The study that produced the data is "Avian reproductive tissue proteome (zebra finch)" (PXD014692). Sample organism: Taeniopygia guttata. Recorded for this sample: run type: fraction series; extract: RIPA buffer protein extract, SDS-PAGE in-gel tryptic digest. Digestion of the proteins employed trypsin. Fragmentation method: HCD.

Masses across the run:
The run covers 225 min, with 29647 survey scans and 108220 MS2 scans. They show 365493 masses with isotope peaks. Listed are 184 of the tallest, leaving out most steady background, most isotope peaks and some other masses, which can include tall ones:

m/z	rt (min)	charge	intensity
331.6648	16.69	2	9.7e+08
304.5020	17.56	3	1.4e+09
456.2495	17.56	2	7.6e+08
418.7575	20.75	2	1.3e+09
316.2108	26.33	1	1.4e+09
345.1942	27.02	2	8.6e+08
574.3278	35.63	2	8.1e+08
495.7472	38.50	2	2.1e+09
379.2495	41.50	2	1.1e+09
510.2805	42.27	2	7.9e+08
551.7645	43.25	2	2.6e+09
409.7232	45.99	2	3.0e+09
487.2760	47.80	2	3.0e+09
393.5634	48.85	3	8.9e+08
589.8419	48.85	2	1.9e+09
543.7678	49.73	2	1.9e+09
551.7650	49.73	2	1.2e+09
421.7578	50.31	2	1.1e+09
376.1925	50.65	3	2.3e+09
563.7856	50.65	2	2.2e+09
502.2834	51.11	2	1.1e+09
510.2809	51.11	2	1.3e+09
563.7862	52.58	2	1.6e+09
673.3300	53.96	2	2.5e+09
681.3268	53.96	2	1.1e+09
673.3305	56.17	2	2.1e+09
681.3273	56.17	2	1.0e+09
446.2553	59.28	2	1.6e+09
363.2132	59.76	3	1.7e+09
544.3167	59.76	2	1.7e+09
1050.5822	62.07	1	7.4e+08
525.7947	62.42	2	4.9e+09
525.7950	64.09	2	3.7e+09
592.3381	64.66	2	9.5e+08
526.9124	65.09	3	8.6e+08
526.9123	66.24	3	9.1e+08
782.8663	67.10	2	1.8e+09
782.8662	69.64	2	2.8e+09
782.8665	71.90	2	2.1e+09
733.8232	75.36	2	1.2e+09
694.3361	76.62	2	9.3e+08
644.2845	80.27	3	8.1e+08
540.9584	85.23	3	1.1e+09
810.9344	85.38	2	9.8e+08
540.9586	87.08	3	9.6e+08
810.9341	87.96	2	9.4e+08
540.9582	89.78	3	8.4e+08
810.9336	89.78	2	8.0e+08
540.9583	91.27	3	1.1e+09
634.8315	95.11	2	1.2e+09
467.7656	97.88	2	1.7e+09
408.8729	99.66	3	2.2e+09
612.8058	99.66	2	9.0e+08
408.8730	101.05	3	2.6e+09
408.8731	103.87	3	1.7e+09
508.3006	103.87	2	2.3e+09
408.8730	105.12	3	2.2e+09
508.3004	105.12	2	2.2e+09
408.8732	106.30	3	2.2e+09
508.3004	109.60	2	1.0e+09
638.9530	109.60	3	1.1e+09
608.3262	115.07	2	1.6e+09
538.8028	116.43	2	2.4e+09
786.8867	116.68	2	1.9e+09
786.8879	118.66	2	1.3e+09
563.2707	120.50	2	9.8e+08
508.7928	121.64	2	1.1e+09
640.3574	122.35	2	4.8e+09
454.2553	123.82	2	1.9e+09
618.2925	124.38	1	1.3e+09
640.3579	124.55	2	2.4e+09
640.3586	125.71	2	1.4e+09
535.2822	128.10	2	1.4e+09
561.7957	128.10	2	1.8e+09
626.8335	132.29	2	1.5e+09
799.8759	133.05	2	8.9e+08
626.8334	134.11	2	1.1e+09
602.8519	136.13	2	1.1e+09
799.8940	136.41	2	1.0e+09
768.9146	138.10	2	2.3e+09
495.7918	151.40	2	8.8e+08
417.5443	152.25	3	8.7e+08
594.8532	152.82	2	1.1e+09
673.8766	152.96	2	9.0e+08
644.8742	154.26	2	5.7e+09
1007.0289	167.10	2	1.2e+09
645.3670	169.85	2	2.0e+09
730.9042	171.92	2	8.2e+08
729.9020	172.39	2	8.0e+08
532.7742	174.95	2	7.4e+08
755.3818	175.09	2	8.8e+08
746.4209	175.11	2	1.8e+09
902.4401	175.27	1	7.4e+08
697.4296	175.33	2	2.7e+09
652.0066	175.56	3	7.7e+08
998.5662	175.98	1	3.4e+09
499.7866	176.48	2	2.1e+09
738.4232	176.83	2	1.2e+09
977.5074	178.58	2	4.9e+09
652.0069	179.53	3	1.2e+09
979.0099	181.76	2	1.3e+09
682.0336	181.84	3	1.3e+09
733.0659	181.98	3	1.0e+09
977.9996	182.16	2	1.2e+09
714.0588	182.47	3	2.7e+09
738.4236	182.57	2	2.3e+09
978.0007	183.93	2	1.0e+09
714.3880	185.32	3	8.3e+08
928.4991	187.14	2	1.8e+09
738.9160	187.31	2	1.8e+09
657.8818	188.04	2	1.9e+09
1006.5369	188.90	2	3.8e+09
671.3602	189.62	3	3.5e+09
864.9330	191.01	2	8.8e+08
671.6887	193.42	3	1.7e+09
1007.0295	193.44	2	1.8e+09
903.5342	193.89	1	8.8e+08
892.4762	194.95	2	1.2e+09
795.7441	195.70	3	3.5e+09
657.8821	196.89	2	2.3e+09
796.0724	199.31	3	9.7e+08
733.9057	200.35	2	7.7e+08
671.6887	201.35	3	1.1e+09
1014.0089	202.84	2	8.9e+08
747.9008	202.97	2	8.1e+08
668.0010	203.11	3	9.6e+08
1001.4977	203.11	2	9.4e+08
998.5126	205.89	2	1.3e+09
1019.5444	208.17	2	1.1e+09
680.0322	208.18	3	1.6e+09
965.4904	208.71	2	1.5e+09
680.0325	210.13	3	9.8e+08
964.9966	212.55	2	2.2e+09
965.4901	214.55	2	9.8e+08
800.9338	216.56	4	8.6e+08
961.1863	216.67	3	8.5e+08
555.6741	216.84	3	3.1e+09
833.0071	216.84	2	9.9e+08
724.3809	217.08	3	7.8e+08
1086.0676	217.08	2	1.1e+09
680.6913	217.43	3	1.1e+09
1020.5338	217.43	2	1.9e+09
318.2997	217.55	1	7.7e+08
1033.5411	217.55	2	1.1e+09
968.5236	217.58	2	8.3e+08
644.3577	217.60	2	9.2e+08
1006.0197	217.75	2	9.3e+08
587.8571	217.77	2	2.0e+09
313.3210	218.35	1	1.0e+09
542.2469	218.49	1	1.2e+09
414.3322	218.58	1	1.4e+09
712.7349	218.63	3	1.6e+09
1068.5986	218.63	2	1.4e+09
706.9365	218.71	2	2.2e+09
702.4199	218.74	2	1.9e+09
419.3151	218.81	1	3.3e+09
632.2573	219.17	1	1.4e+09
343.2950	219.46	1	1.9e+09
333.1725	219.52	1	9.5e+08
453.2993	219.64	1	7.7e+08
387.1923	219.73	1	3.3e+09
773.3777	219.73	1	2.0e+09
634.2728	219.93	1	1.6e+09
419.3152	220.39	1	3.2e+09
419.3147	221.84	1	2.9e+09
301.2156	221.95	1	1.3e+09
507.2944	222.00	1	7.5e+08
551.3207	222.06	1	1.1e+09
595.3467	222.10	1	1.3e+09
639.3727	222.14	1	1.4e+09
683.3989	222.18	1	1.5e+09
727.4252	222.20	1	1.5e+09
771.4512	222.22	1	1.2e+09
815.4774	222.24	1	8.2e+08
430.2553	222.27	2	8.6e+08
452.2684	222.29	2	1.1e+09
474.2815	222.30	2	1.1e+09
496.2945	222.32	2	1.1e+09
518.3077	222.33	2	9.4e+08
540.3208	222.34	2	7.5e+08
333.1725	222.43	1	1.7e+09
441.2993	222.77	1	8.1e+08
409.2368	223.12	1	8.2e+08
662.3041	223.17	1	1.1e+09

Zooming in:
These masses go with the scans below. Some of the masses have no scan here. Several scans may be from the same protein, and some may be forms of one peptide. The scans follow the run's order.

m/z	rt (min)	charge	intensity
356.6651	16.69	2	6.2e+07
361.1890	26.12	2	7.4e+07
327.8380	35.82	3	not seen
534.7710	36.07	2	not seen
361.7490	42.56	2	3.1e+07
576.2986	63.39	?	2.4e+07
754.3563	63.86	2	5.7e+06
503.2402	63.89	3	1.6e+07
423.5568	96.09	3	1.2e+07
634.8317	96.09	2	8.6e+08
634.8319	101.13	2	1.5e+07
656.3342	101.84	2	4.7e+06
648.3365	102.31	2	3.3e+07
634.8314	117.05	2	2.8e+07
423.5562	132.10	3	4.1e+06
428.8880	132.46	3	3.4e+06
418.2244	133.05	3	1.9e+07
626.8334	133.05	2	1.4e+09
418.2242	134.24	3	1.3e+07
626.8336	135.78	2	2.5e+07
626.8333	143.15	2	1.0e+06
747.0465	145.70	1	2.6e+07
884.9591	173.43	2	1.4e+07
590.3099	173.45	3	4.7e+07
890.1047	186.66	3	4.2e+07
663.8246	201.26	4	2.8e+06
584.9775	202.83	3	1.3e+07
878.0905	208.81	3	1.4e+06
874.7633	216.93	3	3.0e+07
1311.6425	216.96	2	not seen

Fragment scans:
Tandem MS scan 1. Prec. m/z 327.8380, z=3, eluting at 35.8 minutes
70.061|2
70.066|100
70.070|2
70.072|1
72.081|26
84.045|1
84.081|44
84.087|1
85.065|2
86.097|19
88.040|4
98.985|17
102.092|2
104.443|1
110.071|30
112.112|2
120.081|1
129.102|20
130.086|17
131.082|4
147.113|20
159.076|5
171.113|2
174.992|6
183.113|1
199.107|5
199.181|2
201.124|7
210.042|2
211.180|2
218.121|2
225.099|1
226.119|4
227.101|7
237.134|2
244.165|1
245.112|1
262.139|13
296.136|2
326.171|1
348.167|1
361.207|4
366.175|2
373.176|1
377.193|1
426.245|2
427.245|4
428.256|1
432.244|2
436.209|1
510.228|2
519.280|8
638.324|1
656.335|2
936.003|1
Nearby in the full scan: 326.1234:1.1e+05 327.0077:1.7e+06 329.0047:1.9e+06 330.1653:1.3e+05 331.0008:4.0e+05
Matched peaks:
147.113 → y1+ +K
262.139 → y2+ +D
361.207 → y3+ +V
432.244 → y4+ +A
519.280 → y5+ +S
656.335 → y6+ +H
227.101 → b2+ +PE
326.171 → b3+ +V
129.102 → y1-H2O+
130.086 → y1-NH3+
245.112 → y2-NH3+
638.324 → y6-H2O+
199.107 → a2+
131.082 → internal SA-CO
159.076 → internal SA
171.113 → internal AV
225.099 → internal HS
237.134 → internal VH
296.136 → internal HSA
348.167 → internal EVH-H2O
366.175 → internal EVH
70.066 → P immonium
72.081 → V immonium
84.045 → E-H2O immonium
84.081 → K-NH3 immonium
88.040 → D immonium
110.071 → H immonium
What it could be:
1. PEVHSAVDK, 99%
From: Hemoglobin alpha, subunit D (HBAD, B5FXM1) (or a close relative)

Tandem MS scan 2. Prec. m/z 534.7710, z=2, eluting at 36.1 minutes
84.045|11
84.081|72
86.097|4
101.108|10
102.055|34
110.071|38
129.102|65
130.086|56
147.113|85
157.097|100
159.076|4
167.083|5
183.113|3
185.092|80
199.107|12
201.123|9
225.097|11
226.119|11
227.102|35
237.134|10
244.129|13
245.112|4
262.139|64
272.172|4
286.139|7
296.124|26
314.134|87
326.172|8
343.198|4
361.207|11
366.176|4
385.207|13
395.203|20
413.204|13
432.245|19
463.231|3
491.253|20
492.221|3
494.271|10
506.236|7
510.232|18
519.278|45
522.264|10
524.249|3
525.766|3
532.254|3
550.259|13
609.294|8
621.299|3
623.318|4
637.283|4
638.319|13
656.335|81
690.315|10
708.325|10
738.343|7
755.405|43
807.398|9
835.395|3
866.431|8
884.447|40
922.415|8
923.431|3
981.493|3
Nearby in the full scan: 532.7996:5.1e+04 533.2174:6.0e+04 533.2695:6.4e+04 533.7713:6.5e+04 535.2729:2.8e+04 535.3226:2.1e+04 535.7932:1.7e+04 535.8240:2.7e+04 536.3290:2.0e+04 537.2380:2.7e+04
Relative to scan 1, this peptide measures about 87.04 Da heavier. Recurring here: scan 1's y1+, y2+, y3+, y4+, y5+ and y6+. Shifted by that mass: scan 1's b2+ to 314.134 (b3+ here), b3+ to 413.204 (b4+ here).
Matched peaks:
147.113 → y1+ +K
262.139 → y2+ +D
361.207 → y3+ +V
432.245 → y4+ +A
519.278 → y5+ +S
656.335 → y6+ +H
755.405 → y7+ +V
884.447 → y8+ +E
981.493 → y9+ +P
491.253 → y9++
185.092 → b2+ +SP
314.134 → b3+ +E
413.204 → b4+ +V
550.259 → b5+ +H
708.325 → b7+ +SA
807.398 → b8+ +V
129.102 → y1-H2O+
130.086 → y1-NH3+
244.129 → y2-H2O+
245.112 → y2-NH3+
343.198 → y3-H2O+
638.319 → y6-H2O+
866.431 → y8-H2O+
167.083 → b2-H2O+
296.124 → b3-H2O+
532.254 → b5-H2O+
690.315 → b7-H2O+
157.097 → a2+
286.139 → a3+
385.207 → a4+
522.264 → a5+
525.766 → p-H2O++
159.076 → internal SA
199.107 → internal PE-CO
225.097 → internal HS
227.102 → internal PE
237.134 → internal VH
326.172 → internal PEV
366.176 → internal EVH
395.203 → internal VHSA
463.231 → internal PEVH
621.299 → internal PEVHSA
84.045 → E-H2O immonium
84.081 → K-NH3 immonium
101.108 → K immonium
102.055 → E immonium
110.071 → H immonium
What it could be:
1. SPEVHSAVDK, 99%
From: Hemoglobin alpha, subunit D (HBAD, B5FXM1) (or a close relative)

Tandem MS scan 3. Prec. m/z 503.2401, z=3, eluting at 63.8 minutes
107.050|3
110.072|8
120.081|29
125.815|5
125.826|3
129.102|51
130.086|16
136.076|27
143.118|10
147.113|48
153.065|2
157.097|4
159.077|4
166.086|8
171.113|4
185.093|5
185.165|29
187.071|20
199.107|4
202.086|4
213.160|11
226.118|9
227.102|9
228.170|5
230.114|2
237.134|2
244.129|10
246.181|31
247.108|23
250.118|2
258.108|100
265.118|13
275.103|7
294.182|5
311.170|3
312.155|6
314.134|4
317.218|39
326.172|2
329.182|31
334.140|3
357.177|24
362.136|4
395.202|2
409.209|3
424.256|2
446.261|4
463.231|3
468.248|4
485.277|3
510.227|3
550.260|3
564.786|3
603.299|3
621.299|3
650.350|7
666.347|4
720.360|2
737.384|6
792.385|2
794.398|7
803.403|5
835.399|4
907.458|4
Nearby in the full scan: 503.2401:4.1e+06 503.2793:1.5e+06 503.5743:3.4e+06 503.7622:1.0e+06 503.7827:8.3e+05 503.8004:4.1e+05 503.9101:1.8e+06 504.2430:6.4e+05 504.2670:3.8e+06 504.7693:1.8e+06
Matched peaks:
166.086 → y1+ +F
294.182 → y2+ +K
409.209 → y3+ +D
666.347 → y6+ +SAV
803.403 → y7+ +H
564.786 → y10++ +PEV
550.260 → b10++
275.103 → b2-H2O+
362.136 → b3-H2O+
265.118 → a2+
110.072 → H immonium
120.081 → F immonium
136.076 → Y immonium
What it could be:
1. EYSPEVHSAVDKF, 85%
From: Hemoglobin alpha, subunit D (HBAD, B5FXM1) (or a close relative)

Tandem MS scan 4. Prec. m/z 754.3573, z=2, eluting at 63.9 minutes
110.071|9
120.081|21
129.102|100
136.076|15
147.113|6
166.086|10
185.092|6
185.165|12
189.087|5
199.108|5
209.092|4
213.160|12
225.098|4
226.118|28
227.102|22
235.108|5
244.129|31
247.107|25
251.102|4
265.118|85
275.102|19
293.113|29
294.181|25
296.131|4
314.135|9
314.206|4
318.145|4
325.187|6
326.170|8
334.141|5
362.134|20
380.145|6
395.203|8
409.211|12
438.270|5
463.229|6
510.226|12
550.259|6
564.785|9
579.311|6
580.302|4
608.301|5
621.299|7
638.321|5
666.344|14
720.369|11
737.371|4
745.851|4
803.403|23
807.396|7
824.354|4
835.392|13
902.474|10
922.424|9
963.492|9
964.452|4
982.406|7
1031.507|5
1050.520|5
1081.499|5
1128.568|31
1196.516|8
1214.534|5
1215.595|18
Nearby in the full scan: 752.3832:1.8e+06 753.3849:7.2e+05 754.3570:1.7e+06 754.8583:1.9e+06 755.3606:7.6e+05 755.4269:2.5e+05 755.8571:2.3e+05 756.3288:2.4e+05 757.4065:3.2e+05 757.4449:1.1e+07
Same neutral mass as scan 3, in a different charge state and at about the same time. Shared peaks include scan 3's b10++, y1+, y2+, y3+, y6+, y7+ and y10++.
Matched peaks:
166.086 → y1+ +F
294.181 → y2+ +K
409.211 → y3+ +D
579.311 → y5+ +AV
666.344 → y6+ +S
803.403 → y7+ +H
902.474 → y8+ +V
1031.507 → y9+ +E
1128.568 → y10+ +P
564.785 → y10++
1215.595 → y11+ +S
608.301 → y11++
293.113 → b2+ +EY
380.145 → b3+ +S
550.259 → b10++
1214.534 → b11+ +D
275.102 → b2-H2O+
362.134 → b3-H2O+
824.354 → b7-H2O+
1081.499 → b10-H2O+
1196.516 → b11-H2O+
265.118 → a2+
745.851 → p-NH3++
185.092 → internal SP
199.108 → internal PE-CO
209.092 → internal PE-H2O
225.098 → internal HS
227.102 → internal PE
244.129 → internal DK
251.102 → internal YS
314.135 → internal SPE
326.170 → internal PEV
395.203 → internal VHSA
463.229 → internal PEVH
621.299 → internal PEVHSA
110.071 → H immonium
120.081 → F immonium
136.076 → Y immonium
What it could be:
1. EYSPEVHSAVDKF, 99%
From: Hemoglobin alpha, subunit D (HBAD, B5FXM1) (or a close relative)

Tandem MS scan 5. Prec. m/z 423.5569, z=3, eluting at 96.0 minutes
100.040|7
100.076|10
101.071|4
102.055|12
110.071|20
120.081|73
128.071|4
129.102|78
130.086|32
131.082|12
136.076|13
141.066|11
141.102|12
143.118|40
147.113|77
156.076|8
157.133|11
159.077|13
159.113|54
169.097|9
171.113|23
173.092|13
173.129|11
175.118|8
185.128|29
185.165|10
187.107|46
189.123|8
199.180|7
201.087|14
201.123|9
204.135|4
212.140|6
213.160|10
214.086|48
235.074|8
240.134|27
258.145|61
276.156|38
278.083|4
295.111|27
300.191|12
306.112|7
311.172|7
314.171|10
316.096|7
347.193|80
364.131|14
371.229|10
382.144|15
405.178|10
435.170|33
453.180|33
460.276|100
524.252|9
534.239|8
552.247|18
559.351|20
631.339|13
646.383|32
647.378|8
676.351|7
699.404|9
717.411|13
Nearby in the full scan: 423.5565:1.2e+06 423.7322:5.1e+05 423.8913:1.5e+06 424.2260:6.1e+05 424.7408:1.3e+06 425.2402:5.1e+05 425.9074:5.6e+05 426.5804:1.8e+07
Matched peaks:
147.113 → y1+ +K
276.156 → y2+ +E
347.193 → y3+ +A
460.276 → y4+ +L
646.383 → y6+ +SV
717.411 → y7+ +A
295.111 → b2+ +FM[Oxidation]
382.144 → b3+ +S
453.180 → b4+ +A
552.247 → b5+ +V
129.102 → y1-H2O+
130.086 → y1-NH3+
258.145 → y2-H2O+
699.404 → y7-H2O+
364.131 → b3-H2O+
435.170 → b4-H2O+
534.239 → b5-H2O+
524.252 → a5+
131.082 → internal SA-CO
141.066 → internal SA-H2O
143.118 → internal AV-CO
157.133 → internal LA-CO
159.077 → internal SA
159.113 → internal SV-CO
169.097 → internal SV-H2O
171.113 → internal AV
173.092 → internal AE-CO
185.128 → internal LA
185.165 → internal VL-CO
187.107 → internal SV
201.087 → internal AE
213.160 → internal VL
235.074 → internal M[Oxidation]S
300.191 → internal SVL
306.112 → internal M[Oxidation]SA
314.171 → internal LAE
371.229 → internal ASVL
405.178 → internal M[Oxidation]SAV
102.055 → E immonium
120.081 → F immonium
What it could be:
1. FM[Oxidation]SAVASVLAEK, 99%
From: Hemoglobin alpha, subunit D (HBAD, B5FXM1) (or a close relative)

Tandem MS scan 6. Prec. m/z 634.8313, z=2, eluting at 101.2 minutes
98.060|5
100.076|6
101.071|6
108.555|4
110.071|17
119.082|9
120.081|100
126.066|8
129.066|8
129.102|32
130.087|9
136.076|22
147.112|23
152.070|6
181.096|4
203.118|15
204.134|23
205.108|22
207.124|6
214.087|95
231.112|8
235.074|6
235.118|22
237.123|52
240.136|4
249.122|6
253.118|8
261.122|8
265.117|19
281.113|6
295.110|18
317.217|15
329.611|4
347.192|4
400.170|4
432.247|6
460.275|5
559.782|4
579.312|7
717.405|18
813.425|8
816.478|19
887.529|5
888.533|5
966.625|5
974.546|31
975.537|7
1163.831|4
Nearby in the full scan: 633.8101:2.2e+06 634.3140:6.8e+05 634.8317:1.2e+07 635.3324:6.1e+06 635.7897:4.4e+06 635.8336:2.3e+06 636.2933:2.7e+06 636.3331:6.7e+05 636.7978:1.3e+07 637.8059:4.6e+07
Same neutral mass as scan 5, at another charge, but 5 min later. The peaks in common include that scan's b2+, y1+, y3+, y4+ and y7+.
Matched peaks:
147.112 → y1+ +K
347.192 → y3+ +AE
460.275 → y4+ +L
717.405 → y7+ +ASV
816.478 → y8+ +V
974.546 → y10+ +SA
295.110 → b2+ +FM[Oxidation]
129.102 → y1-H2O+
130.087 → y1-NH3+
231.112 → b2-CH4SO+
120.081 → F immonium
What it could be:
1. FM[Oxidation]SAVASVLAEK, 99%
From: Hemoglobin alpha, subunit D (HBAD, B5FXM1) (or a close relative)

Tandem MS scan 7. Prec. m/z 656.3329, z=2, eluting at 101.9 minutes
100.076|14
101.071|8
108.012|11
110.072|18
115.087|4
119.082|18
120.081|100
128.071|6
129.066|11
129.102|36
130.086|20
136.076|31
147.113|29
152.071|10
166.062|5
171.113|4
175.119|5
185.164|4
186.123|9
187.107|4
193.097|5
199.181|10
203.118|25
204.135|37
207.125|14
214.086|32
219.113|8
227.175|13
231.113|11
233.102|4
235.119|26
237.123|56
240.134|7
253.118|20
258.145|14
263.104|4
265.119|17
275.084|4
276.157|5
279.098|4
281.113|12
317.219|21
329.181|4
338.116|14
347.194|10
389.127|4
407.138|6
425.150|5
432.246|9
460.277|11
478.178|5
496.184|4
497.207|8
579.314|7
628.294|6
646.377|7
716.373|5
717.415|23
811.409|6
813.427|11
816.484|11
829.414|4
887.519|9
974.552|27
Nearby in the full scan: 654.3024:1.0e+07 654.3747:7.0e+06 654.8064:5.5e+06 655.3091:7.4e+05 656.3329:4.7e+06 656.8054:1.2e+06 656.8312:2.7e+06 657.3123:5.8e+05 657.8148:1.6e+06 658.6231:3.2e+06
Compared with scan 5, this peptide measures about 43.00 Da heavier. Shared peaks include scan 5's y1+, y2+, y3+, y4+, y6+ and y7+. Shifted by that mass: scan 5's b2+ to 338.116, b3+ to 425.150, b4+ to 496.184.
Matched peaks:
147.113 → y1+ +K
276.157 → y2+ +E
347.194 → y3+ +A
460.277 → y4+ +L
646.377 → y6+ +SV
717.415 → y7+ +A
816.484 → y8+ +V
887.519 → y9+ +A
974.552 → y10+ +S
338.116 → b2+ +[Carbamyl]-FM[Oxidation]
425.150 → b3+ +S
496.184 → b4+ +A
129.102 → y1-H2O+
130.086 → y1-NH3+
258.145 → y2-H2O+
329.181 → y3-H2O+
407.138 → b3-H2O+
478.178 → b4-H2O+
120.081 → F immonium
What it could be:
1. [Carbamyl]-FM[Oxidation]SAVASVLAEK, 90%
From: Hemoglobin alpha, subunit D (HBAD, B5FXM1) (or a close relative)

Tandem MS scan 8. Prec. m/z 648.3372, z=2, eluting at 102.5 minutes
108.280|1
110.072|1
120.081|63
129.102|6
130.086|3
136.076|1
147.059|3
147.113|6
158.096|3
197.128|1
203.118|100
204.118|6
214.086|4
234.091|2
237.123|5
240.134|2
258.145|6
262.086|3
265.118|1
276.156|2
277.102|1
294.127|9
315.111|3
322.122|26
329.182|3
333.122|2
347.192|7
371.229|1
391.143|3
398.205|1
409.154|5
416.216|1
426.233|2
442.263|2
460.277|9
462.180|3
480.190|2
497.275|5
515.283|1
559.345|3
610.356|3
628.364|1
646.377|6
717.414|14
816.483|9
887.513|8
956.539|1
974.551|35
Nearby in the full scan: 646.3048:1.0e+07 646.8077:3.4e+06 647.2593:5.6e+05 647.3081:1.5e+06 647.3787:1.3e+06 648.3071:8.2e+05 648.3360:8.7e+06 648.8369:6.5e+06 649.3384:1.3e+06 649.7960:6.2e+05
Compared with scan 7, the neutral mass is about 15.99 Da lighter. The peaks in common include scan 7's y2+, y3+, y4+, y6+, y7+, y8+, y9+ and y10+. Moved by the same mass: scan 7's b2+ to 322.122, b3+ to 409.154, b4+ to 480.190.
Matched peaks:
147.113 → y1+ +K
276.156 → y2+ +E
347.192 → y3+ +A
460.277 → y4+ +L
559.345 → y5+ +V
646.377 → y6+ +S
717.414 → y7+ +A
816.483 → y8+ +V
887.513 → y9+ +A
974.551 → y10+ +S
322.122 → b2+ +[Carbamyl]-FM
409.154 → b3+ +S
480.190 → b4+ +A
129.102 → y1-H2O+
130.086 → y1-NH3+
258.145 → y2-H2O+
329.182 → y3-H2O+
442.263 → y4-H2O+
628.364 → y6-H2O+
956.539 → y10-H2O+
391.143 → b3-H2O+
462.180 → b4-H2O+
294.127 → a2+
371.229 → internal ASVL
120.081 → F immonium
What it could be:
1. [Carbamyl]-FMSAVASVLAEK, 80%
From: Hemoglobin alpha, subunit D (HBAD, B5FXM1) (or a close relative), if the peptide is right

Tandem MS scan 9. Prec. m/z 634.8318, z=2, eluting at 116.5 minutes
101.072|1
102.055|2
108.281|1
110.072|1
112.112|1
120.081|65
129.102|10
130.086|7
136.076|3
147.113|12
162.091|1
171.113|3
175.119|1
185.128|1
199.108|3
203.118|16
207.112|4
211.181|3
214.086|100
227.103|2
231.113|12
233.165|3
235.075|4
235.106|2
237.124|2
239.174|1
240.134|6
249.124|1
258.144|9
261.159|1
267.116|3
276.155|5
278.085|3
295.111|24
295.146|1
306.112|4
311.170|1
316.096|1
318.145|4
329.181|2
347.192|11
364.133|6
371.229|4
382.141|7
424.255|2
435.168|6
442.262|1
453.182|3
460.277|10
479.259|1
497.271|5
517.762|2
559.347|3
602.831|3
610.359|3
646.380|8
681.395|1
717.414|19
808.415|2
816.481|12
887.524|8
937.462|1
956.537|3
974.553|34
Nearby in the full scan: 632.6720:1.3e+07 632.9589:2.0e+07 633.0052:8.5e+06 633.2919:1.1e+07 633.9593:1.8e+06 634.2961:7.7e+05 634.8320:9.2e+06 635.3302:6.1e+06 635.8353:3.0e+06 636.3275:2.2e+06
Same neutral mass as scan 5, at another charge, but 20 min later. Shared peaks include that scan's b3+, b4+, y1+, y2+, y3+, y4+, y6+ and y7+.
Matched peaks:
147.113 → y1+ +K
276.155 → y2+ +E
347.192 → y3+ +A
460.277 → y4+ +L
559.347 → y5+ +V
646.380 → y6+ +S
717.414 → y7+ +A
816.481 → y8+ +V
887.524 → y9+ +A
974.553 → y10+ +S
295.111 → b2+ +FM[Oxidation]
382.141 → b3+ +S
453.182 → b4+ +A
129.102 → y1-H2O+
130.086 → y1-NH3+
258.144 → y2-H2O+
329.181 → y3-H2O+
442.262 → y4-H2O+
956.537 → y10-H2O+
479.259 → y10-NH3++
231.113 → b2-CH4SO+
318.145 → b3-CH4SO+
364.133 → b3-H2O+
435.168 → b4-H2O+
267.116 → a2+
602.831 → p-CH4SO++
171.113 → internal AV
185.128 → internal LA
235.075 → internal M[Oxidation]S
306.112 → internal M[Oxidation]SA
371.229 → internal ASVL
102.055 → E immonium
120.081 → F immonium
What it could be:
1. FM[Oxidation]SAVASVLAEK, 99%
From: Hemoglobin alpha, subunit D (HBAD, B5FXM1) (or a close relative)

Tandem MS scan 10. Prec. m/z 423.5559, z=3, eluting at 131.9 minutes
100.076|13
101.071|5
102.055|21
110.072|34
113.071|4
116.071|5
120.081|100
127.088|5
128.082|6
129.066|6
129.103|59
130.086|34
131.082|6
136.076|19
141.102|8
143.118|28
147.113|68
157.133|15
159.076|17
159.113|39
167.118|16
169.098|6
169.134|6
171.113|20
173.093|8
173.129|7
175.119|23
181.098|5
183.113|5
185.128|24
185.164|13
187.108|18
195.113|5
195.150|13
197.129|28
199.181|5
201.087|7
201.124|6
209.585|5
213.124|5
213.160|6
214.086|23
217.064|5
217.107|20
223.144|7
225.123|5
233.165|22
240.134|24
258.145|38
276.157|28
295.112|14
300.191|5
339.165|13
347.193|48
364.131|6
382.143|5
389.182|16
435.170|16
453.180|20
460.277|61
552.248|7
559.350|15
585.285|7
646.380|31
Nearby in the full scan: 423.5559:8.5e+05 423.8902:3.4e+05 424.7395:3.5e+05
The same neutral mass as scan 6, in a different charge state, but 31 min later. Shared peaks include that scan's b2+, y1+, y3+ and y4+.
Matched peaks:
147.113 → y1+ +K
276.157 → y2+ +E
347.193 → y3+ +A
460.277 → y4+ +L
559.350 → y5+ +V
646.380 → y6+ +S
295.112 → b2+ +FM[Oxidation]
382.143 → b3+ +S
453.180 → b4+ +A
552.248 → b5+ +V
129.103 → y1-H2O+
130.086 → y1-NH3+
258.145 → y2-H2O+
364.131 → b3-H2O+
389.182 → b4-CH4SO+
435.170 → b4-H2O+
131.082 → internal SA-CO
143.118 → internal AV-CO
157.133 → internal LA-CO
159.076 → internal SA
159.113 → internal SV-CO
169.098 → internal SV-H2O
171.113 → internal AV
173.093 → internal AE-CO
185.128 → internal LA
185.164 → internal VL-CO
187.108 → internal SV
201.087 → internal AE
213.160 → internal VL
300.191 → internal SVL
102.055 → E immonium
120.081 → F immonium
What it could be:
1. FM[Oxidation]SAVASVLAEK, 99%
From: Hemoglobin alpha, subunit D (HBAD, B5FXM1) (or a close relative)

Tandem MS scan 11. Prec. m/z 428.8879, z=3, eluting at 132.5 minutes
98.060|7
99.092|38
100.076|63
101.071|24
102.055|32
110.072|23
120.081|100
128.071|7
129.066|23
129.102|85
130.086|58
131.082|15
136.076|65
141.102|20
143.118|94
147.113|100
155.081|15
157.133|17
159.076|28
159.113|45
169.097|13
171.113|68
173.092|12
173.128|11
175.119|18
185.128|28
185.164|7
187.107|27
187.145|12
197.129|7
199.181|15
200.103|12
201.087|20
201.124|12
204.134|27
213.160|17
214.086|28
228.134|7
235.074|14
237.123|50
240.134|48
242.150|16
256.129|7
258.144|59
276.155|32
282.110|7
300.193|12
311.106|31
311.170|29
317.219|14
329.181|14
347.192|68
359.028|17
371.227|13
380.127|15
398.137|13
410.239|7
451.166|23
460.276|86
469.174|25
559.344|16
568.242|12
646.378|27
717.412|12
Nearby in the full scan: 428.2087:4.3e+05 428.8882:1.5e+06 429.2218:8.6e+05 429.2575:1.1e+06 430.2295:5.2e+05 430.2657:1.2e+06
Relative to scan 9, this peptide measures about 15.99 Da heavier. Shared peaks include that scan's y1+, y2+, y3+, y4+, y5+, y6+ and y7+. Moved by the same mass: scan 9's b2+ to 311.106, b3+ to 398.137, b4+ to 469.174.
Matched peaks:
147.113 → y1+ +K
276.155 → y2+ +E
347.192 → y3+ +A
460.276 → y4+ +L
559.344 → y5+ +V
646.378 → y6+ +S
717.412 → y7+ +A
311.106 → b2+ +FM[Dioxidation]
398.137 → b3+ +S
469.174 → b4+ +A
568.242 → b5+ +V
129.102 → y1-H2O+
130.086 → y1-NH3+
258.144 → y2-H2O+
329.181 → y3-H2O+
380.127 → b3-H2O+
451.166 → b4-H2O+
242.150 → internal AVA
300.193 → internal SVL
371.227 → internal ASVL
102.055 → E immonium
120.081 → F immonium
What it could be:
1. FM[Dioxidation]SAVASVLAEK, 90%
From: Hemoglobin alpha, subunit D (HBAD, B5FXM1) (or a close relative)

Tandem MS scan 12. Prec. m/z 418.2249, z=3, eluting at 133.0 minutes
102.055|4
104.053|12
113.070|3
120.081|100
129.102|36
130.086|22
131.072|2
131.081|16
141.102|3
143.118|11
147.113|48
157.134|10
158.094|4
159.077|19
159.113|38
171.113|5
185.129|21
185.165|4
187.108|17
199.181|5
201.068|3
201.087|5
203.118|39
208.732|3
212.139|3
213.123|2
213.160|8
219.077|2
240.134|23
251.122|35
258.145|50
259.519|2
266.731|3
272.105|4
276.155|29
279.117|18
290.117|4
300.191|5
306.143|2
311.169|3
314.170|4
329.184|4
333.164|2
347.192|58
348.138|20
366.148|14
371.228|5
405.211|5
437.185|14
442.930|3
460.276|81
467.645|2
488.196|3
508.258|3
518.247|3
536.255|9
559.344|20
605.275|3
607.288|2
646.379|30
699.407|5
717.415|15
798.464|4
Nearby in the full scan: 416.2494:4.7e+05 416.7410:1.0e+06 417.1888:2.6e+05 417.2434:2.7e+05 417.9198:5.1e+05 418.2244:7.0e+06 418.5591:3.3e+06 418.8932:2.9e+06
Relative to scan 10, the neutral mass is about 15.99 Da lighter. Recurring here: scan 10's y1+, y2+, y3+, y4+, y5+ and y6+. Shifted by that mass: scan 10's b2+ to 279.117, b3+ to 366.148, b4+ to 437.185, b5+ to 536.255.
Matched peaks:
147.113 → y1+ +K
276.155 → y2+ +E
347.192 → y3+ +A
460.276 → y4+ +L
559.344 → y5+ +V
646.379 → y6+ +S
717.415 → y7+ +A
279.117 → b2+ +FM
366.148 → b3+ +S
437.185 → b4+ +A
536.255 → b5+ +V
607.288 → b6+ +A
129.102 → y1-H2O+
130.086 → y1-NH3+
258.145 → y2-H2O+
329.184 → y3-H2O+
699.407 → y7-H2O+
798.464 → y8-H2O+
348.138 → b3-H2O+
518.247 → b5-H2O+
251.122 → a2+
508.258 → a5+
131.081 → internal SA-CO
143.118 → internal AV-CO
157.134 → internal LA-CO
159.077 → internal SA
159.113 → internal SV-CO
171.113 → internal AV
185.129 → internal LA
185.165 → internal VL-CO
187.108 → internal SV
201.087 → internal AE
213.160 → internal VL
272.105 → internal MSA-H2O
290.117 → internal MSA
300.191 → internal SVL
314.170 → internal LAE
371.228 → internal ASVL
102.055 → E immonium
104.053 → M immonium
120.081 → F immonium
What it could be:
1. FMSAVASVLAEK, 99%
From: Hemoglobin alpha, subunit D (HBAD, B5FXM1) (or a close relative)

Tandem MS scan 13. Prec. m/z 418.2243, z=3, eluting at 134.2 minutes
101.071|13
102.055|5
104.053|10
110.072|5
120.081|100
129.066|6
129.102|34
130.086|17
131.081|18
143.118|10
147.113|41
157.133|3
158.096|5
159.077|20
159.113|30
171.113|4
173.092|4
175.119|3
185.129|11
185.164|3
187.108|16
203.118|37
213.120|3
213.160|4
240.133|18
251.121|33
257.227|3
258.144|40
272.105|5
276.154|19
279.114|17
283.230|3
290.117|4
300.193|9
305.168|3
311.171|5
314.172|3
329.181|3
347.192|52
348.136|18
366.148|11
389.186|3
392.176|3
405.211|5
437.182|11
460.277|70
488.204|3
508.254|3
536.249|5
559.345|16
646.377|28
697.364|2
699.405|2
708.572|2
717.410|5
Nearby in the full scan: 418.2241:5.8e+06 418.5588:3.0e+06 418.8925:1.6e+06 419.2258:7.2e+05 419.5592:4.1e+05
The same precursor as scan 12. The peaks in common include that scan's b5+, y1+, y2+, y3+, y4+, y5+, y6+ and y7+.
Matched peaks:
147.113 → y1+ +K
276.154 → y2+ +E
347.192 → y3+ +A
460.277 → y4+ +L
559.345 → y5+ +V
646.377 → y6+ +S
717.410 → y7+ +A
279.114 → b2+ +FM
366.148 → b3+ +S
437.182 → b4+ +A
536.249 → b5+ +V
129.102 → y1-H2O+
130.086 → y1-NH3+
258.144 → y2-H2O+
329.181 → y3-H2O+
699.405 → y7-H2O+
348.136 → b3-H2O+
251.121 → a2+
508.254 → a5+
131.081 → internal SA-CO
143.118 → internal AV-CO
157.133 → internal LA-CO
159.077 → internal SA
159.113 → internal SV-CO
171.113 → internal AV
185.129 → internal LA
185.164 → internal VL-CO
187.108 → internal SV
213.160 → internal VL
272.105 → internal MSA-H2O
290.117 → internal MSA
300.193 → internal SVL
314.172 → internal LAE
389.186 → internal MSAV
102.055 → E immonium
104.053 → M immonium
120.081 → F immonium
What it could be:
1. FMSAVASVLAEK, 99%
From: Hemoglobin alpha, subunit D (HBAD, B5FXM1) (or a close relative)

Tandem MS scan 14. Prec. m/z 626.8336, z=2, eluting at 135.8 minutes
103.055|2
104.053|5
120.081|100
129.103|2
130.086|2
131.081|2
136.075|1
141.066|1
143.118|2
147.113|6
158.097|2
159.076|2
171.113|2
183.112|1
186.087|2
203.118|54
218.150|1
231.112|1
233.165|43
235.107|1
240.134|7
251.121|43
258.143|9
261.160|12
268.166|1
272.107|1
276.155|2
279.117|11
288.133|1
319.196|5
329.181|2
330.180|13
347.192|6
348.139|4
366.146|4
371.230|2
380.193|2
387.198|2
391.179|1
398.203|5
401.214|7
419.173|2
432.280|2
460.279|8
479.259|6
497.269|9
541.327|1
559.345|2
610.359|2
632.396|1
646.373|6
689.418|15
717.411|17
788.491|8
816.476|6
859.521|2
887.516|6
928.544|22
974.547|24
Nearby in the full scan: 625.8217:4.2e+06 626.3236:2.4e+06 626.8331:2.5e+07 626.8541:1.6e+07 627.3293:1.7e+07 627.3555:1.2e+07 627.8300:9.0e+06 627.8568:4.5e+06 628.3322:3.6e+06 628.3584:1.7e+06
Same neutral mass as scan 12, in a different charge state, but 3 min later. The peaks in common include scan 12's b3+, y1+, y2+, y3+, y4+, y5+, y6+ and y7+.
Matched peaks:
147.113 → y1+ +K
276.155 → y2+ +E
347.192 → y3+ +A
460.279 → y4+ +L
559.345 → y5+ +V
646.373 → y6+ +S
717.411 → y7+ +A
816.476 → y8+ +V
887.516 → y9+ +A
974.547 → y10+ +S
279.117 → b2+ +FM
366.146 → b3+ +S
129.103 → y1-H2O+
130.086 → y1-NH3+
258.143 → y2-H2O+
329.181 → y3-H2O+
541.327 → y5-H2O+
479.259 → y10-NH3++
348.139 → b3-H2O+
419.173 → b4-H2O+
251.121 → a2+
131.081 → internal SA-CO
141.066 → internal SA-H2O
143.118 → internal AV-CO
159.076 → internal SA
171.113 → internal AV
371.230 → internal ASVL
104.053 → M immonium
120.081 → F immonium
What it could be:
1. FMSAVASVLAEK, 99%
From: Hemoglobin alpha, subunit D (HBAD, B5FXM1) (or a close relative)

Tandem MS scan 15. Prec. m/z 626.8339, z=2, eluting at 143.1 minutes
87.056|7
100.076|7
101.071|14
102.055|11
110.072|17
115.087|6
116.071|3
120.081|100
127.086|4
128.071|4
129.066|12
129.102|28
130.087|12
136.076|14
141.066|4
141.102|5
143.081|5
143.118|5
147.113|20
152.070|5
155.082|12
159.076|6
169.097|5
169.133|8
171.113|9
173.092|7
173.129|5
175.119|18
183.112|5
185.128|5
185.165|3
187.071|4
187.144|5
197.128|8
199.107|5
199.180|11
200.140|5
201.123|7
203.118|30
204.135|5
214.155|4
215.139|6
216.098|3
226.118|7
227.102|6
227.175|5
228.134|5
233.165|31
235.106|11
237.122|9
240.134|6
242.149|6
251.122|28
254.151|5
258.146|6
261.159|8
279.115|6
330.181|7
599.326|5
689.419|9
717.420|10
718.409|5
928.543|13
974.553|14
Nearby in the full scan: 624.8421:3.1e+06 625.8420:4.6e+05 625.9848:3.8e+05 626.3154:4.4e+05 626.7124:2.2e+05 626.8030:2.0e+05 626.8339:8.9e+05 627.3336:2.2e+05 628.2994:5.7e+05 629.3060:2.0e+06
Same neutral mass as scan 12, in a different charge state, but 10 min later. Recurring here: scan 12's b2+, y1+ and y7+.
Matched peaks:
147.113 → y1+ +K
717.420 → y7+
974.553 → y10+ +SAV
279.115 → b2+ +FM
129.102 → y1-H2O+
130.087 → y1-NH3+
258.146 → y2-H2O+
251.122 → a2+
242.149 → internal AVA
102.055 → E immonium
120.081 → F immonium
What it could be:
1. FMSAVASVLAEK, 90%
From: Hemoglobin alpha, subunit D (HBAD, B5FXM1) (or a close relative)

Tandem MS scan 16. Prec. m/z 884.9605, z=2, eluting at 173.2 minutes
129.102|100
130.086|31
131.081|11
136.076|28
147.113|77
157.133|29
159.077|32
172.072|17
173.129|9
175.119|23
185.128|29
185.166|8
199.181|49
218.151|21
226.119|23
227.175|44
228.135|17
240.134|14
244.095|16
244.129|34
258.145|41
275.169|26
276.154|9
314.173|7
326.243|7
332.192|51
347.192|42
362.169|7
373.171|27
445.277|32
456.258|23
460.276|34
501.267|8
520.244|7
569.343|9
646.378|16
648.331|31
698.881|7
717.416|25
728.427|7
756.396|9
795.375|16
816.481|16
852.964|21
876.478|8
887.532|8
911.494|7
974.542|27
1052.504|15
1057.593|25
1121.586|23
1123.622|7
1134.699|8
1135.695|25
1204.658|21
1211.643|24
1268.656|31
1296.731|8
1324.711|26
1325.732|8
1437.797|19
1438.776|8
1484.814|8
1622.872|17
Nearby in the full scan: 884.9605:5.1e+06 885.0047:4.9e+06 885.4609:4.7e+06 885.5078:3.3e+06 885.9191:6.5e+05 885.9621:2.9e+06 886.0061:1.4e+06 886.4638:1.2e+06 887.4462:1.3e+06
Compared with scan 9, the neutral mass is about 500.26 Da heavier. Shared peaks include that scan's y2+, y3+, y4+, y6+, y7+, y8+, y9+ and y10+. Shifted by that mass: scan 9's b2+ to 795.375 (b7+ here).
Matched peaks:
147.113 → y1+ +K
276.154 → y2+ +E
347.192 → y3+ +A
460.276 → y4+ +L
646.378 → y6+ +SV
717.416 → y7+ +A
816.481 → y8+ +V
887.532 → y9+ +A
974.542 → y10+ +S
1121.586 → y11+ +M[Oxidation]
1268.656 → y12+ +F
698.881 → y13++ +K
756.396 → y14++ +D
159.077 → b2+ +SA
258.145 → b3+ +V
373.171 → b4+ +D
501.267 → b5+ +K
648.331 → b6+ +F
795.375 → b7+ +M[Oxidation]
1052.504 → b10+ +SAV
129.102 → y1-H2O+
130.086 → y1-NH3+
1057.593 → y11-CH4SO+
1204.658 → y12-CH4SO+
240.134 → b3-H2O+
131.081 → a2+
852.964 → p-CH4SO++
314.173 → internal LAE
What it could be:
1. SAVDKFM[Oxidation]SAVASVLAEK, 99%
From: Hemoglobin alpha, subunit D (HBAD, B5FXM1) (or a close relative)

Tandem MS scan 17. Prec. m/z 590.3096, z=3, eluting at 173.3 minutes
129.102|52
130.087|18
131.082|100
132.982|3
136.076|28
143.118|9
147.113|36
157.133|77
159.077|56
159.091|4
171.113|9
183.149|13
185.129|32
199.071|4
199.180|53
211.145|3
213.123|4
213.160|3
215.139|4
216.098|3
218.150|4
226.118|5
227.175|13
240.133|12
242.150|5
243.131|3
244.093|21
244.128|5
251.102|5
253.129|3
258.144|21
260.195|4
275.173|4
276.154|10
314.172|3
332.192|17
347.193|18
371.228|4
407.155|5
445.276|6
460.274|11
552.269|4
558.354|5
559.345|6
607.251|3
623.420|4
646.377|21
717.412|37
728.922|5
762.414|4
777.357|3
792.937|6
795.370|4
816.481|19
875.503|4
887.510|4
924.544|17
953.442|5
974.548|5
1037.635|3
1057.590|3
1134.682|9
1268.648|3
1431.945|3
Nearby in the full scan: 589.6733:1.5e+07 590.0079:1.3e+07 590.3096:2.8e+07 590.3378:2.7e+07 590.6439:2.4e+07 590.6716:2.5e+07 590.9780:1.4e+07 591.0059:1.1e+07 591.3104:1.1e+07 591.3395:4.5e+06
Same neutral mass as scan 16, at another charge and at about the same time. Shared peaks include that scan's y2+, y3+, y4+, y6+, y7+, y8+, y10+ and y12+.
Matched peaks:
147.113 → y1+ +K
276.154 → y2+ +E
347.193 → y3+ +A
460.274 → y4+ +L
559.345 → y5+ +V
646.377 → y6+ +S
717.412 → y7+ +A
816.481 → y8+ +V
887.510 → y9+ +A
974.548 → y10+ +S
1268.648 → y12+ +FM[Oxidation]
159.077 → b2+ +SA
258.144 → b3+ +V
795.370 → b7+
953.442 → b9+ +SA
129.102 → y1-H2O+
130.087 → y1-NH3+
1057.590 → y11-CH4SO+
240.133 → b3-H2O+
777.357 → b7-H2O+
131.082 → a2+
143.118 → internal AV-CO
157.133 → internal LA-CO
171.113 → internal AV
185.129 → internal LA
213.160 → internal VL
242.150 → internal AVA
244.128 → internal DK
314.172 → internal LAE
371.228 → internal ASVL
What it could be:
1. SAVDKFM[Oxidation]SAVASVLAEK, 99%
From: Hemoglobin alpha, subunit D (HBAD, B5FXM1) (or a close relative)

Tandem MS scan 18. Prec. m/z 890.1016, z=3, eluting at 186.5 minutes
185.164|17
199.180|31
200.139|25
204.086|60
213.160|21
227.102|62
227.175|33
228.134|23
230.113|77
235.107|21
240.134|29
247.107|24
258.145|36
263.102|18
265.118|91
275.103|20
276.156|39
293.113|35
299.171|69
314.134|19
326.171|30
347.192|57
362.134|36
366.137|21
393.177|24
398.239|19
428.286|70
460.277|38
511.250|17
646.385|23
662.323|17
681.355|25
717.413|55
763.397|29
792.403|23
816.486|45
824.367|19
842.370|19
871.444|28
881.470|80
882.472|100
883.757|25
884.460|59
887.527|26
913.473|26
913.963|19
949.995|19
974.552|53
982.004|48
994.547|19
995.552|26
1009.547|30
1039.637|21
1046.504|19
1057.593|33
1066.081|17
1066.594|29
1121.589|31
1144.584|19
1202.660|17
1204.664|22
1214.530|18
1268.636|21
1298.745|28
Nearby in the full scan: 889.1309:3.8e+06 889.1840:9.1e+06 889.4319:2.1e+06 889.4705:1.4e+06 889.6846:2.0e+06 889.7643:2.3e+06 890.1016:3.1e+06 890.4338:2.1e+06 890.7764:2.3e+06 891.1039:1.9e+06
Compared with scan 17, the neutral mass is about 899.38 Da heavier. Shared peaks include scan 17's y2+, y3+, y4+, y7+, y8+, y9+ and y10+.
Matched peaks:
276.156 → y2+ +EK
347.192 → y3+ +A
460.277 → y4+ +L
717.413 → y7+ +ASV
816.486 → y8+ +V
887.527 → y9+ +A
974.552 → y10+ +S
1121.589 → y11+ +M[Oxidation]
913.963 → y17++
293.113 → b2+ +EY
842.370 → b7+
1214.530 → b11+
258.145 → y2-H2O+
1057.593 → y11-CH4SO+
1204.664 → y12-CH4SO+
275.103 → b2-H2O+
362.134 → b3-H2O+
265.118 → a2+
314.134 → internal SPE
326.171 → internal PEV
What it could be:
1. EYSPEVHSAVDK[Carboxymethyl]FM[Oxidation]SAVASVLAEK, 75%
From: Hemoglobin alpha, subunit D (HBAD, B5FXM1) (or a close relative), if the peptide is right

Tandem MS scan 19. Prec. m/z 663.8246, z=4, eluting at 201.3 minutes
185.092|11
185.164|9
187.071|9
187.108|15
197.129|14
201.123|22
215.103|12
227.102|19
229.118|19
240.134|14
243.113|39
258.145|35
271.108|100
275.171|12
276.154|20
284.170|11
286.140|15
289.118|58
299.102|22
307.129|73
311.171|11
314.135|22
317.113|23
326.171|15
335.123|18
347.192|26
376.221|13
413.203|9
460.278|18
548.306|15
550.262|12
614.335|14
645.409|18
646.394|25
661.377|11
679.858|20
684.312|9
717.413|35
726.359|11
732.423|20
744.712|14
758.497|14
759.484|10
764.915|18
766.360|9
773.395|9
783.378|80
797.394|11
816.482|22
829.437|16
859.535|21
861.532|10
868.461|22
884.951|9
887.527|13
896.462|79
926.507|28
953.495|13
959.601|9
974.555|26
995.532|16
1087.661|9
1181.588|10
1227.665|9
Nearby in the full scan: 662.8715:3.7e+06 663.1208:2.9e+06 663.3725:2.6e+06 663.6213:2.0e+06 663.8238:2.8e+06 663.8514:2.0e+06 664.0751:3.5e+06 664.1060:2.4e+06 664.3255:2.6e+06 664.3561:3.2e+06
Matched peaks:
276.154 → y2+ +EK
347.192 → y3+ +A
460.278 → y4+ +L
717.413 → y7+ +ASV
816.482 → y8+ +V
887.527 → y9+ +A
974.555 → y10+ +S
884.951 → y17++
953.495 → y18++ +H
773.395 → y22+++
335.123 → b2+ +[Acetyl]-EY
766.360 → b13++
258.145 → y2-H2O+
317.113 → b2-H2O+
684.312 → b12-NH3++
307.129 → a2+
286.140 → internal AVD
314.135 → internal SPE
326.171 → internal PEV
413.203 → internal SPEV
550.262 → internal PEVHS
What it could be:
1. [Acetyl]-EYSPEVHSAVDKFM[Oxidation]SAVASVLAEK, 35%
From: Hemoglobin alpha, subunit D (HBAD, B5FXM1) (or a close relative), if the peptide is right

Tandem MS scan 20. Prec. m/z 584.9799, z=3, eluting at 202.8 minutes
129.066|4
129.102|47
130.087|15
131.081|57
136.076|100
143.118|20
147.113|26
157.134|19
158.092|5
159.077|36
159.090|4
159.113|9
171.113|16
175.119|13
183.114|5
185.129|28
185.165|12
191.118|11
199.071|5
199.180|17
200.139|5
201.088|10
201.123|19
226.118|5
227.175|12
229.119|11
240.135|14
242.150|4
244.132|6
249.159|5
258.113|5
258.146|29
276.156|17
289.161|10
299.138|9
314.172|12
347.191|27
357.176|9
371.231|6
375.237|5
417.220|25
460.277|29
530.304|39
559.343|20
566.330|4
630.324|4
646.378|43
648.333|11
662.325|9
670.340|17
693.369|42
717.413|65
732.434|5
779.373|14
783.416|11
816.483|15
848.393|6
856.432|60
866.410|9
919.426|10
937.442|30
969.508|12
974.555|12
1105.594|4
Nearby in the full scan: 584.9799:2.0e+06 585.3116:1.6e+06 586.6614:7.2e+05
Relative to scan 16, the neutral mass is about 15.99 Da lighter. Shared peaks include that scan's y1+, y2+, y3+, y4+, y6+, y7+, y8+ and y10+. Shifted by that mass: scan 16's b7+ to 779.373, y11+ to 1105.594.
Matched peaks:
147.113 → y1+ +K
276.156 → y2+ +E
347.191 → y3+ +A
460.277 → y4+ +L
559.343 → y5+ +V
646.378 → y6+ +S
717.413 → y7+ +A
816.483 → y8+ +V
974.555 → y10+ +SA
1105.594 → y11+ +M
159.077 → b2+ +SA
258.146 → b3+ +V
648.333 → b6+ +DKF
779.373 → b7+ +M
866.410 → b8+ +S
937.442 → b9+ +A
129.102 → y1-H2O+
130.087 → y1-NH3+
240.135 → b3-H2O+
630.324 → b6-H2O+
848.393 → b8-H2O+
919.426 → b9-H2O+
131.081 → a2+
143.118 → internal AV-CO
157.134 → internal LA-CO
171.113 → internal AV
185.129 → internal LA
201.088 → internal AE
242.150 → internal AVA
314.172 → internal LAE
371.231 → internal ASVL
What it could be:
1. SAVDKFMSAVASVLAEK, 99%
From: Hemoglobin alpha, subunit D (HBAD, B5FXM1) (or a close relative)

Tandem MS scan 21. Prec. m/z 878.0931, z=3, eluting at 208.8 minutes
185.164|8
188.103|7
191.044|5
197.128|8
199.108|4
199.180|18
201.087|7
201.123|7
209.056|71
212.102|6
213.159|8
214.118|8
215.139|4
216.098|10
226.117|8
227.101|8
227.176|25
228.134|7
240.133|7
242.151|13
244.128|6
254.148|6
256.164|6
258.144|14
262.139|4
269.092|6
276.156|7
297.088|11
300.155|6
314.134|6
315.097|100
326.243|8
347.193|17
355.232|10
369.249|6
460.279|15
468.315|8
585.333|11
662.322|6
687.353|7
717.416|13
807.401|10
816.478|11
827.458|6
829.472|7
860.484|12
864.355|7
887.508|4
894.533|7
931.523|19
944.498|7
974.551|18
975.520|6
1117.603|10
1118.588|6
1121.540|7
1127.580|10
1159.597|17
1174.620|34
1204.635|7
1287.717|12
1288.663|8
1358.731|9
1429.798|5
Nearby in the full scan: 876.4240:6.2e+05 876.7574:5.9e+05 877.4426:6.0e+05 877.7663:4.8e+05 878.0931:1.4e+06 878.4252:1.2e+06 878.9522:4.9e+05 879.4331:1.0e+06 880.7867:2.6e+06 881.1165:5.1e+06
Matched peaks:
276.156 → y2+ +EK
347.193 → y3+ +A
460.279 → y4+ +L
717.416 → y7+ +ASV
816.478 → y8+ +V
887.508 → y9+ +A
974.551 → y10+ +S
1159.597 → y22++
315.097 → b2+ +E[Cation:Na]Y
864.355 → b7+
258.144 → y2-H2O+
944.498 → y18-H2O++
297.088 → b2-H2O+
242.151 → internal AVA
314.134 → internal SPE
What it could be:
1. EYSPEVHSAVDKFM[Oxidation]SAVASVLAEK + a sodium ion in place of a proton (+21.982 Da) (site open), 40%
From: Hemoglobin alpha, subunit D (HBAD, B5FXM1) (or a close relative), if the peptide is right

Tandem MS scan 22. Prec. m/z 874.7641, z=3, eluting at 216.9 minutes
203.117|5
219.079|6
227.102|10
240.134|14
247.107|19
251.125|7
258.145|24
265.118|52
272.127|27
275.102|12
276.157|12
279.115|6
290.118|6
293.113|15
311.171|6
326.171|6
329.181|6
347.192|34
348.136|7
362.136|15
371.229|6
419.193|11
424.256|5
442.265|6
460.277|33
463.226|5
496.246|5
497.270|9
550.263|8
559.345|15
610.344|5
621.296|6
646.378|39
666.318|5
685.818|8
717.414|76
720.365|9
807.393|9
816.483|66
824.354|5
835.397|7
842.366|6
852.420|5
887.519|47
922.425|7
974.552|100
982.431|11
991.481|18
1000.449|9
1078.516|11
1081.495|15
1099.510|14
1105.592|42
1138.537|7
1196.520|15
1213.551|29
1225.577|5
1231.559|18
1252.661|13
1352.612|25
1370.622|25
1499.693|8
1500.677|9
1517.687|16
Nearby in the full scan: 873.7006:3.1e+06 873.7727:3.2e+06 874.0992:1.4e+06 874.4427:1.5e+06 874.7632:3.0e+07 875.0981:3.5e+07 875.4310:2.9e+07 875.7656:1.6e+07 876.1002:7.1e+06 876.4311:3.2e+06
Relative to scan 20, the neutral mass is about 869.35 Da heavier. The peaks in common include scan 20's y3+, y4+, y5+, y6+, y7+, y8+, y10+ and y11+. Moved by the same mass: that scan's b6+ to 1517.687 (b13+ here).
Matched peaks:
276.157 → y2+ +EK
347.192 → y3+ +A
460.277 → y4+ +L
559.345 → y5+ +V
646.378 → y6+ +S
717.414 → y7+ +A
816.483 → y8+ +V
887.519 → y9+ +A
974.552 → y10+ +S
1105.592 → y11+ +M
1252.661 → y12+ +F
293.113 → b2+ +EY
842.366 → b7+
1099.510 → b10+ +SAV
1370.622 → b12+ +DK[Formyl]
685.818 → b12++
1517.687 → b13+ +F
258.145 → y2-H2O+
329.181 → y3-H2O+
442.265 → y4-H2O+
275.102 → b2-H2O+
362.136 → b3-H2O+
824.354 → b7-H2O+
982.431 → b9-H2O+
1081.495 → b10-H2O+
1196.520 → b11-H2O+
1352.612 → b12-H2O+
1499.693 → b13-H2O+
1500.677 → b13-NH3+
265.118 → a2+
219.079 → internal MS
227.102 → internal PE
279.115 → internal FM
290.118 → internal MSA
326.171 → internal PEV
371.229 → internal ASVL
419.193 → internal DK[Formyl]F
550.263 → internal PEVHS
621.296 → internal PEVHSA
What it could be:
1. EYSPEVHSAVDK[Formyl]FMSAVASVLAEK, 90%
From: Hemoglobin alpha, subunit D (HBAD, B5FXM1) (or a close relative)

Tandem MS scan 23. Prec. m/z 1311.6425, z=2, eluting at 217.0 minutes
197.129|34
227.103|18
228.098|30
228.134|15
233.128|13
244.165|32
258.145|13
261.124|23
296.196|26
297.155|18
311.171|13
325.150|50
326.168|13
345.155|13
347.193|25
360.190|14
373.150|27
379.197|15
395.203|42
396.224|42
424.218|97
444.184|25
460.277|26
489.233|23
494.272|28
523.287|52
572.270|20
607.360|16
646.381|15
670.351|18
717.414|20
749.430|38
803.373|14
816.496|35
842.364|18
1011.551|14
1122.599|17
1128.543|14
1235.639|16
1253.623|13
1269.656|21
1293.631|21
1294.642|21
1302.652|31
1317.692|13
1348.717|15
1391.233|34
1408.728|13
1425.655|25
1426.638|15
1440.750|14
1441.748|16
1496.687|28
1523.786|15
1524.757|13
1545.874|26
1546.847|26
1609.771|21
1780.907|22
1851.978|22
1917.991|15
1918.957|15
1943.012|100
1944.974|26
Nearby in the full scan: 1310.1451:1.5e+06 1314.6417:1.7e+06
Matched peaks:
347.193 → y3+ +AEK
460.277 → y4+ +L
646.381 → y6+ +SV
717.414 → y7+ +A
816.496 → y8+ +V
1408.728 → y13+
1523.786 → y14+ +D
1780.907 → y17+ +SAV
1917.991 → y18+ +H
842.364 → b7+
258.145 → y2-H2O+
1302.652 → p-H2O++
What it could be:
1. EYSPEVHSAVDKFMS[Formyl]AVASVLAEK, 15%
2. EYSPEVHSAVDK[Formyl]FMSAVASVLAEK, 15%
The site of the modification is ambiguous.
From: Hemoglobin alpha, subunit D (HBAD, B5FXM1) (or a close relative), if the peptide is right

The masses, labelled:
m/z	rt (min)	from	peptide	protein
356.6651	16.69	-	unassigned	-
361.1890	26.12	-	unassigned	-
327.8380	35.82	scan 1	PEVHSAVDK	HBAD (or a close relative)
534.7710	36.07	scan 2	SPEVHSAVDK	HBAD (or a close relative)
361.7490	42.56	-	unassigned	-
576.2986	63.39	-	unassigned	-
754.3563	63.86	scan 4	EYSPEVHSAVDKF	HBAD (or a close relative)
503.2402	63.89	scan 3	EYSPEVHSAVDKF	HBAD (or a close relative)
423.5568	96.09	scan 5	FM[Oxidation]SAVASVLAEK	HBAD (or a close relative)
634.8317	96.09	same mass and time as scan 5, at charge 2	FM[Oxidation]SAVASVLAEK	HBAD (or a close relative)
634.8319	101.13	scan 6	FM[Oxidation]SAVASVLAEK	HBAD (or a close relative)
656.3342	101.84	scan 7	[Carbamyl]-FM[Oxidation]SAVASVLAEK	HBAD (or a close relative)
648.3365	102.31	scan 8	[Carbamyl]-FMSAVASVLAEK (uncertain)	HBAD (or a close relative), if the peptide is right
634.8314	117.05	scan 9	FM[Oxidation]SAVASVLAEK	HBAD (or a close relative)
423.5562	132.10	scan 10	FM[Oxidation]SAVASVLAEK	HBAD (or a close relative)
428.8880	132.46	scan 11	FM[Dioxidation]SAVASVLAEK	HBAD (or a close relative)
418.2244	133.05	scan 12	FMSAVASVLAEK	HBAD (or a close relative)
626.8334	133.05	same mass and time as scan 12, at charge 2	FMSAVASVLAEK	HBAD (or a close relative)
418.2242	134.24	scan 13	FMSAVASVLAEK	HBAD (or a close relative)
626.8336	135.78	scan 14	FMSAVASVLAEK	HBAD (or a close relative)
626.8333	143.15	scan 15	FMSAVASVLAEK	HBAD (or a close relative)
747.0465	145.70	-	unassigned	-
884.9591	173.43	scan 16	SAVDKFM[Oxidation]SAVASVLAEK	HBAD (or a close relative)
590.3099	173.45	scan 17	SAVDKFM[Oxidation]SAVASVLAEK	HBAD (or a close relative)
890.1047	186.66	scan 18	EYSPEVHSAVDK[Carboxymethyl]FM[Oxidation]SAVASVLAEK (uncertain)	HBAD (or a close relative), if the peptide is right
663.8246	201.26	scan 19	[Acetyl]-EYSPEVHSAVDKFM[Oxidation]SAVASVLAEK (only a guess)	HBAD (or a close relative), if the peptide is right
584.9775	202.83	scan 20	SAVDKFMSAVASVLAEK	HBAD (or a close relative)
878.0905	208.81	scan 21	EYSPEVHSAVDKFM[Oxidation]SAVASVLAEK with a sodium ion in place of a proton (+21.982 Da) (unlocalised) (only a guess)	HBAD (or a close relative), if the peptide is right
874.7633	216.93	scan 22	EYSPEVHSAVDK[Formyl]FMSAVASVLAEK	HBAD (or a close relative)
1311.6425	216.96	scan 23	EYSPEVHSAVDKFMS[Formyl]AVASVLAEK (only a guess)	HBAD (or a close relative), if the peptide is right

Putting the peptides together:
- Scans 1, 2, 3, 4, 5, 6, 7, 9, 10, 11, 12, 13, 14, 15, 16, 17, 20 and 22: 6 peptides of Hemoglobin alpha, subunit D (HBAD, B5FXM1). These scans cover residues 116-139 of its 141 residues. Scans 8, 18, 19, 21 and 23 may belong here too.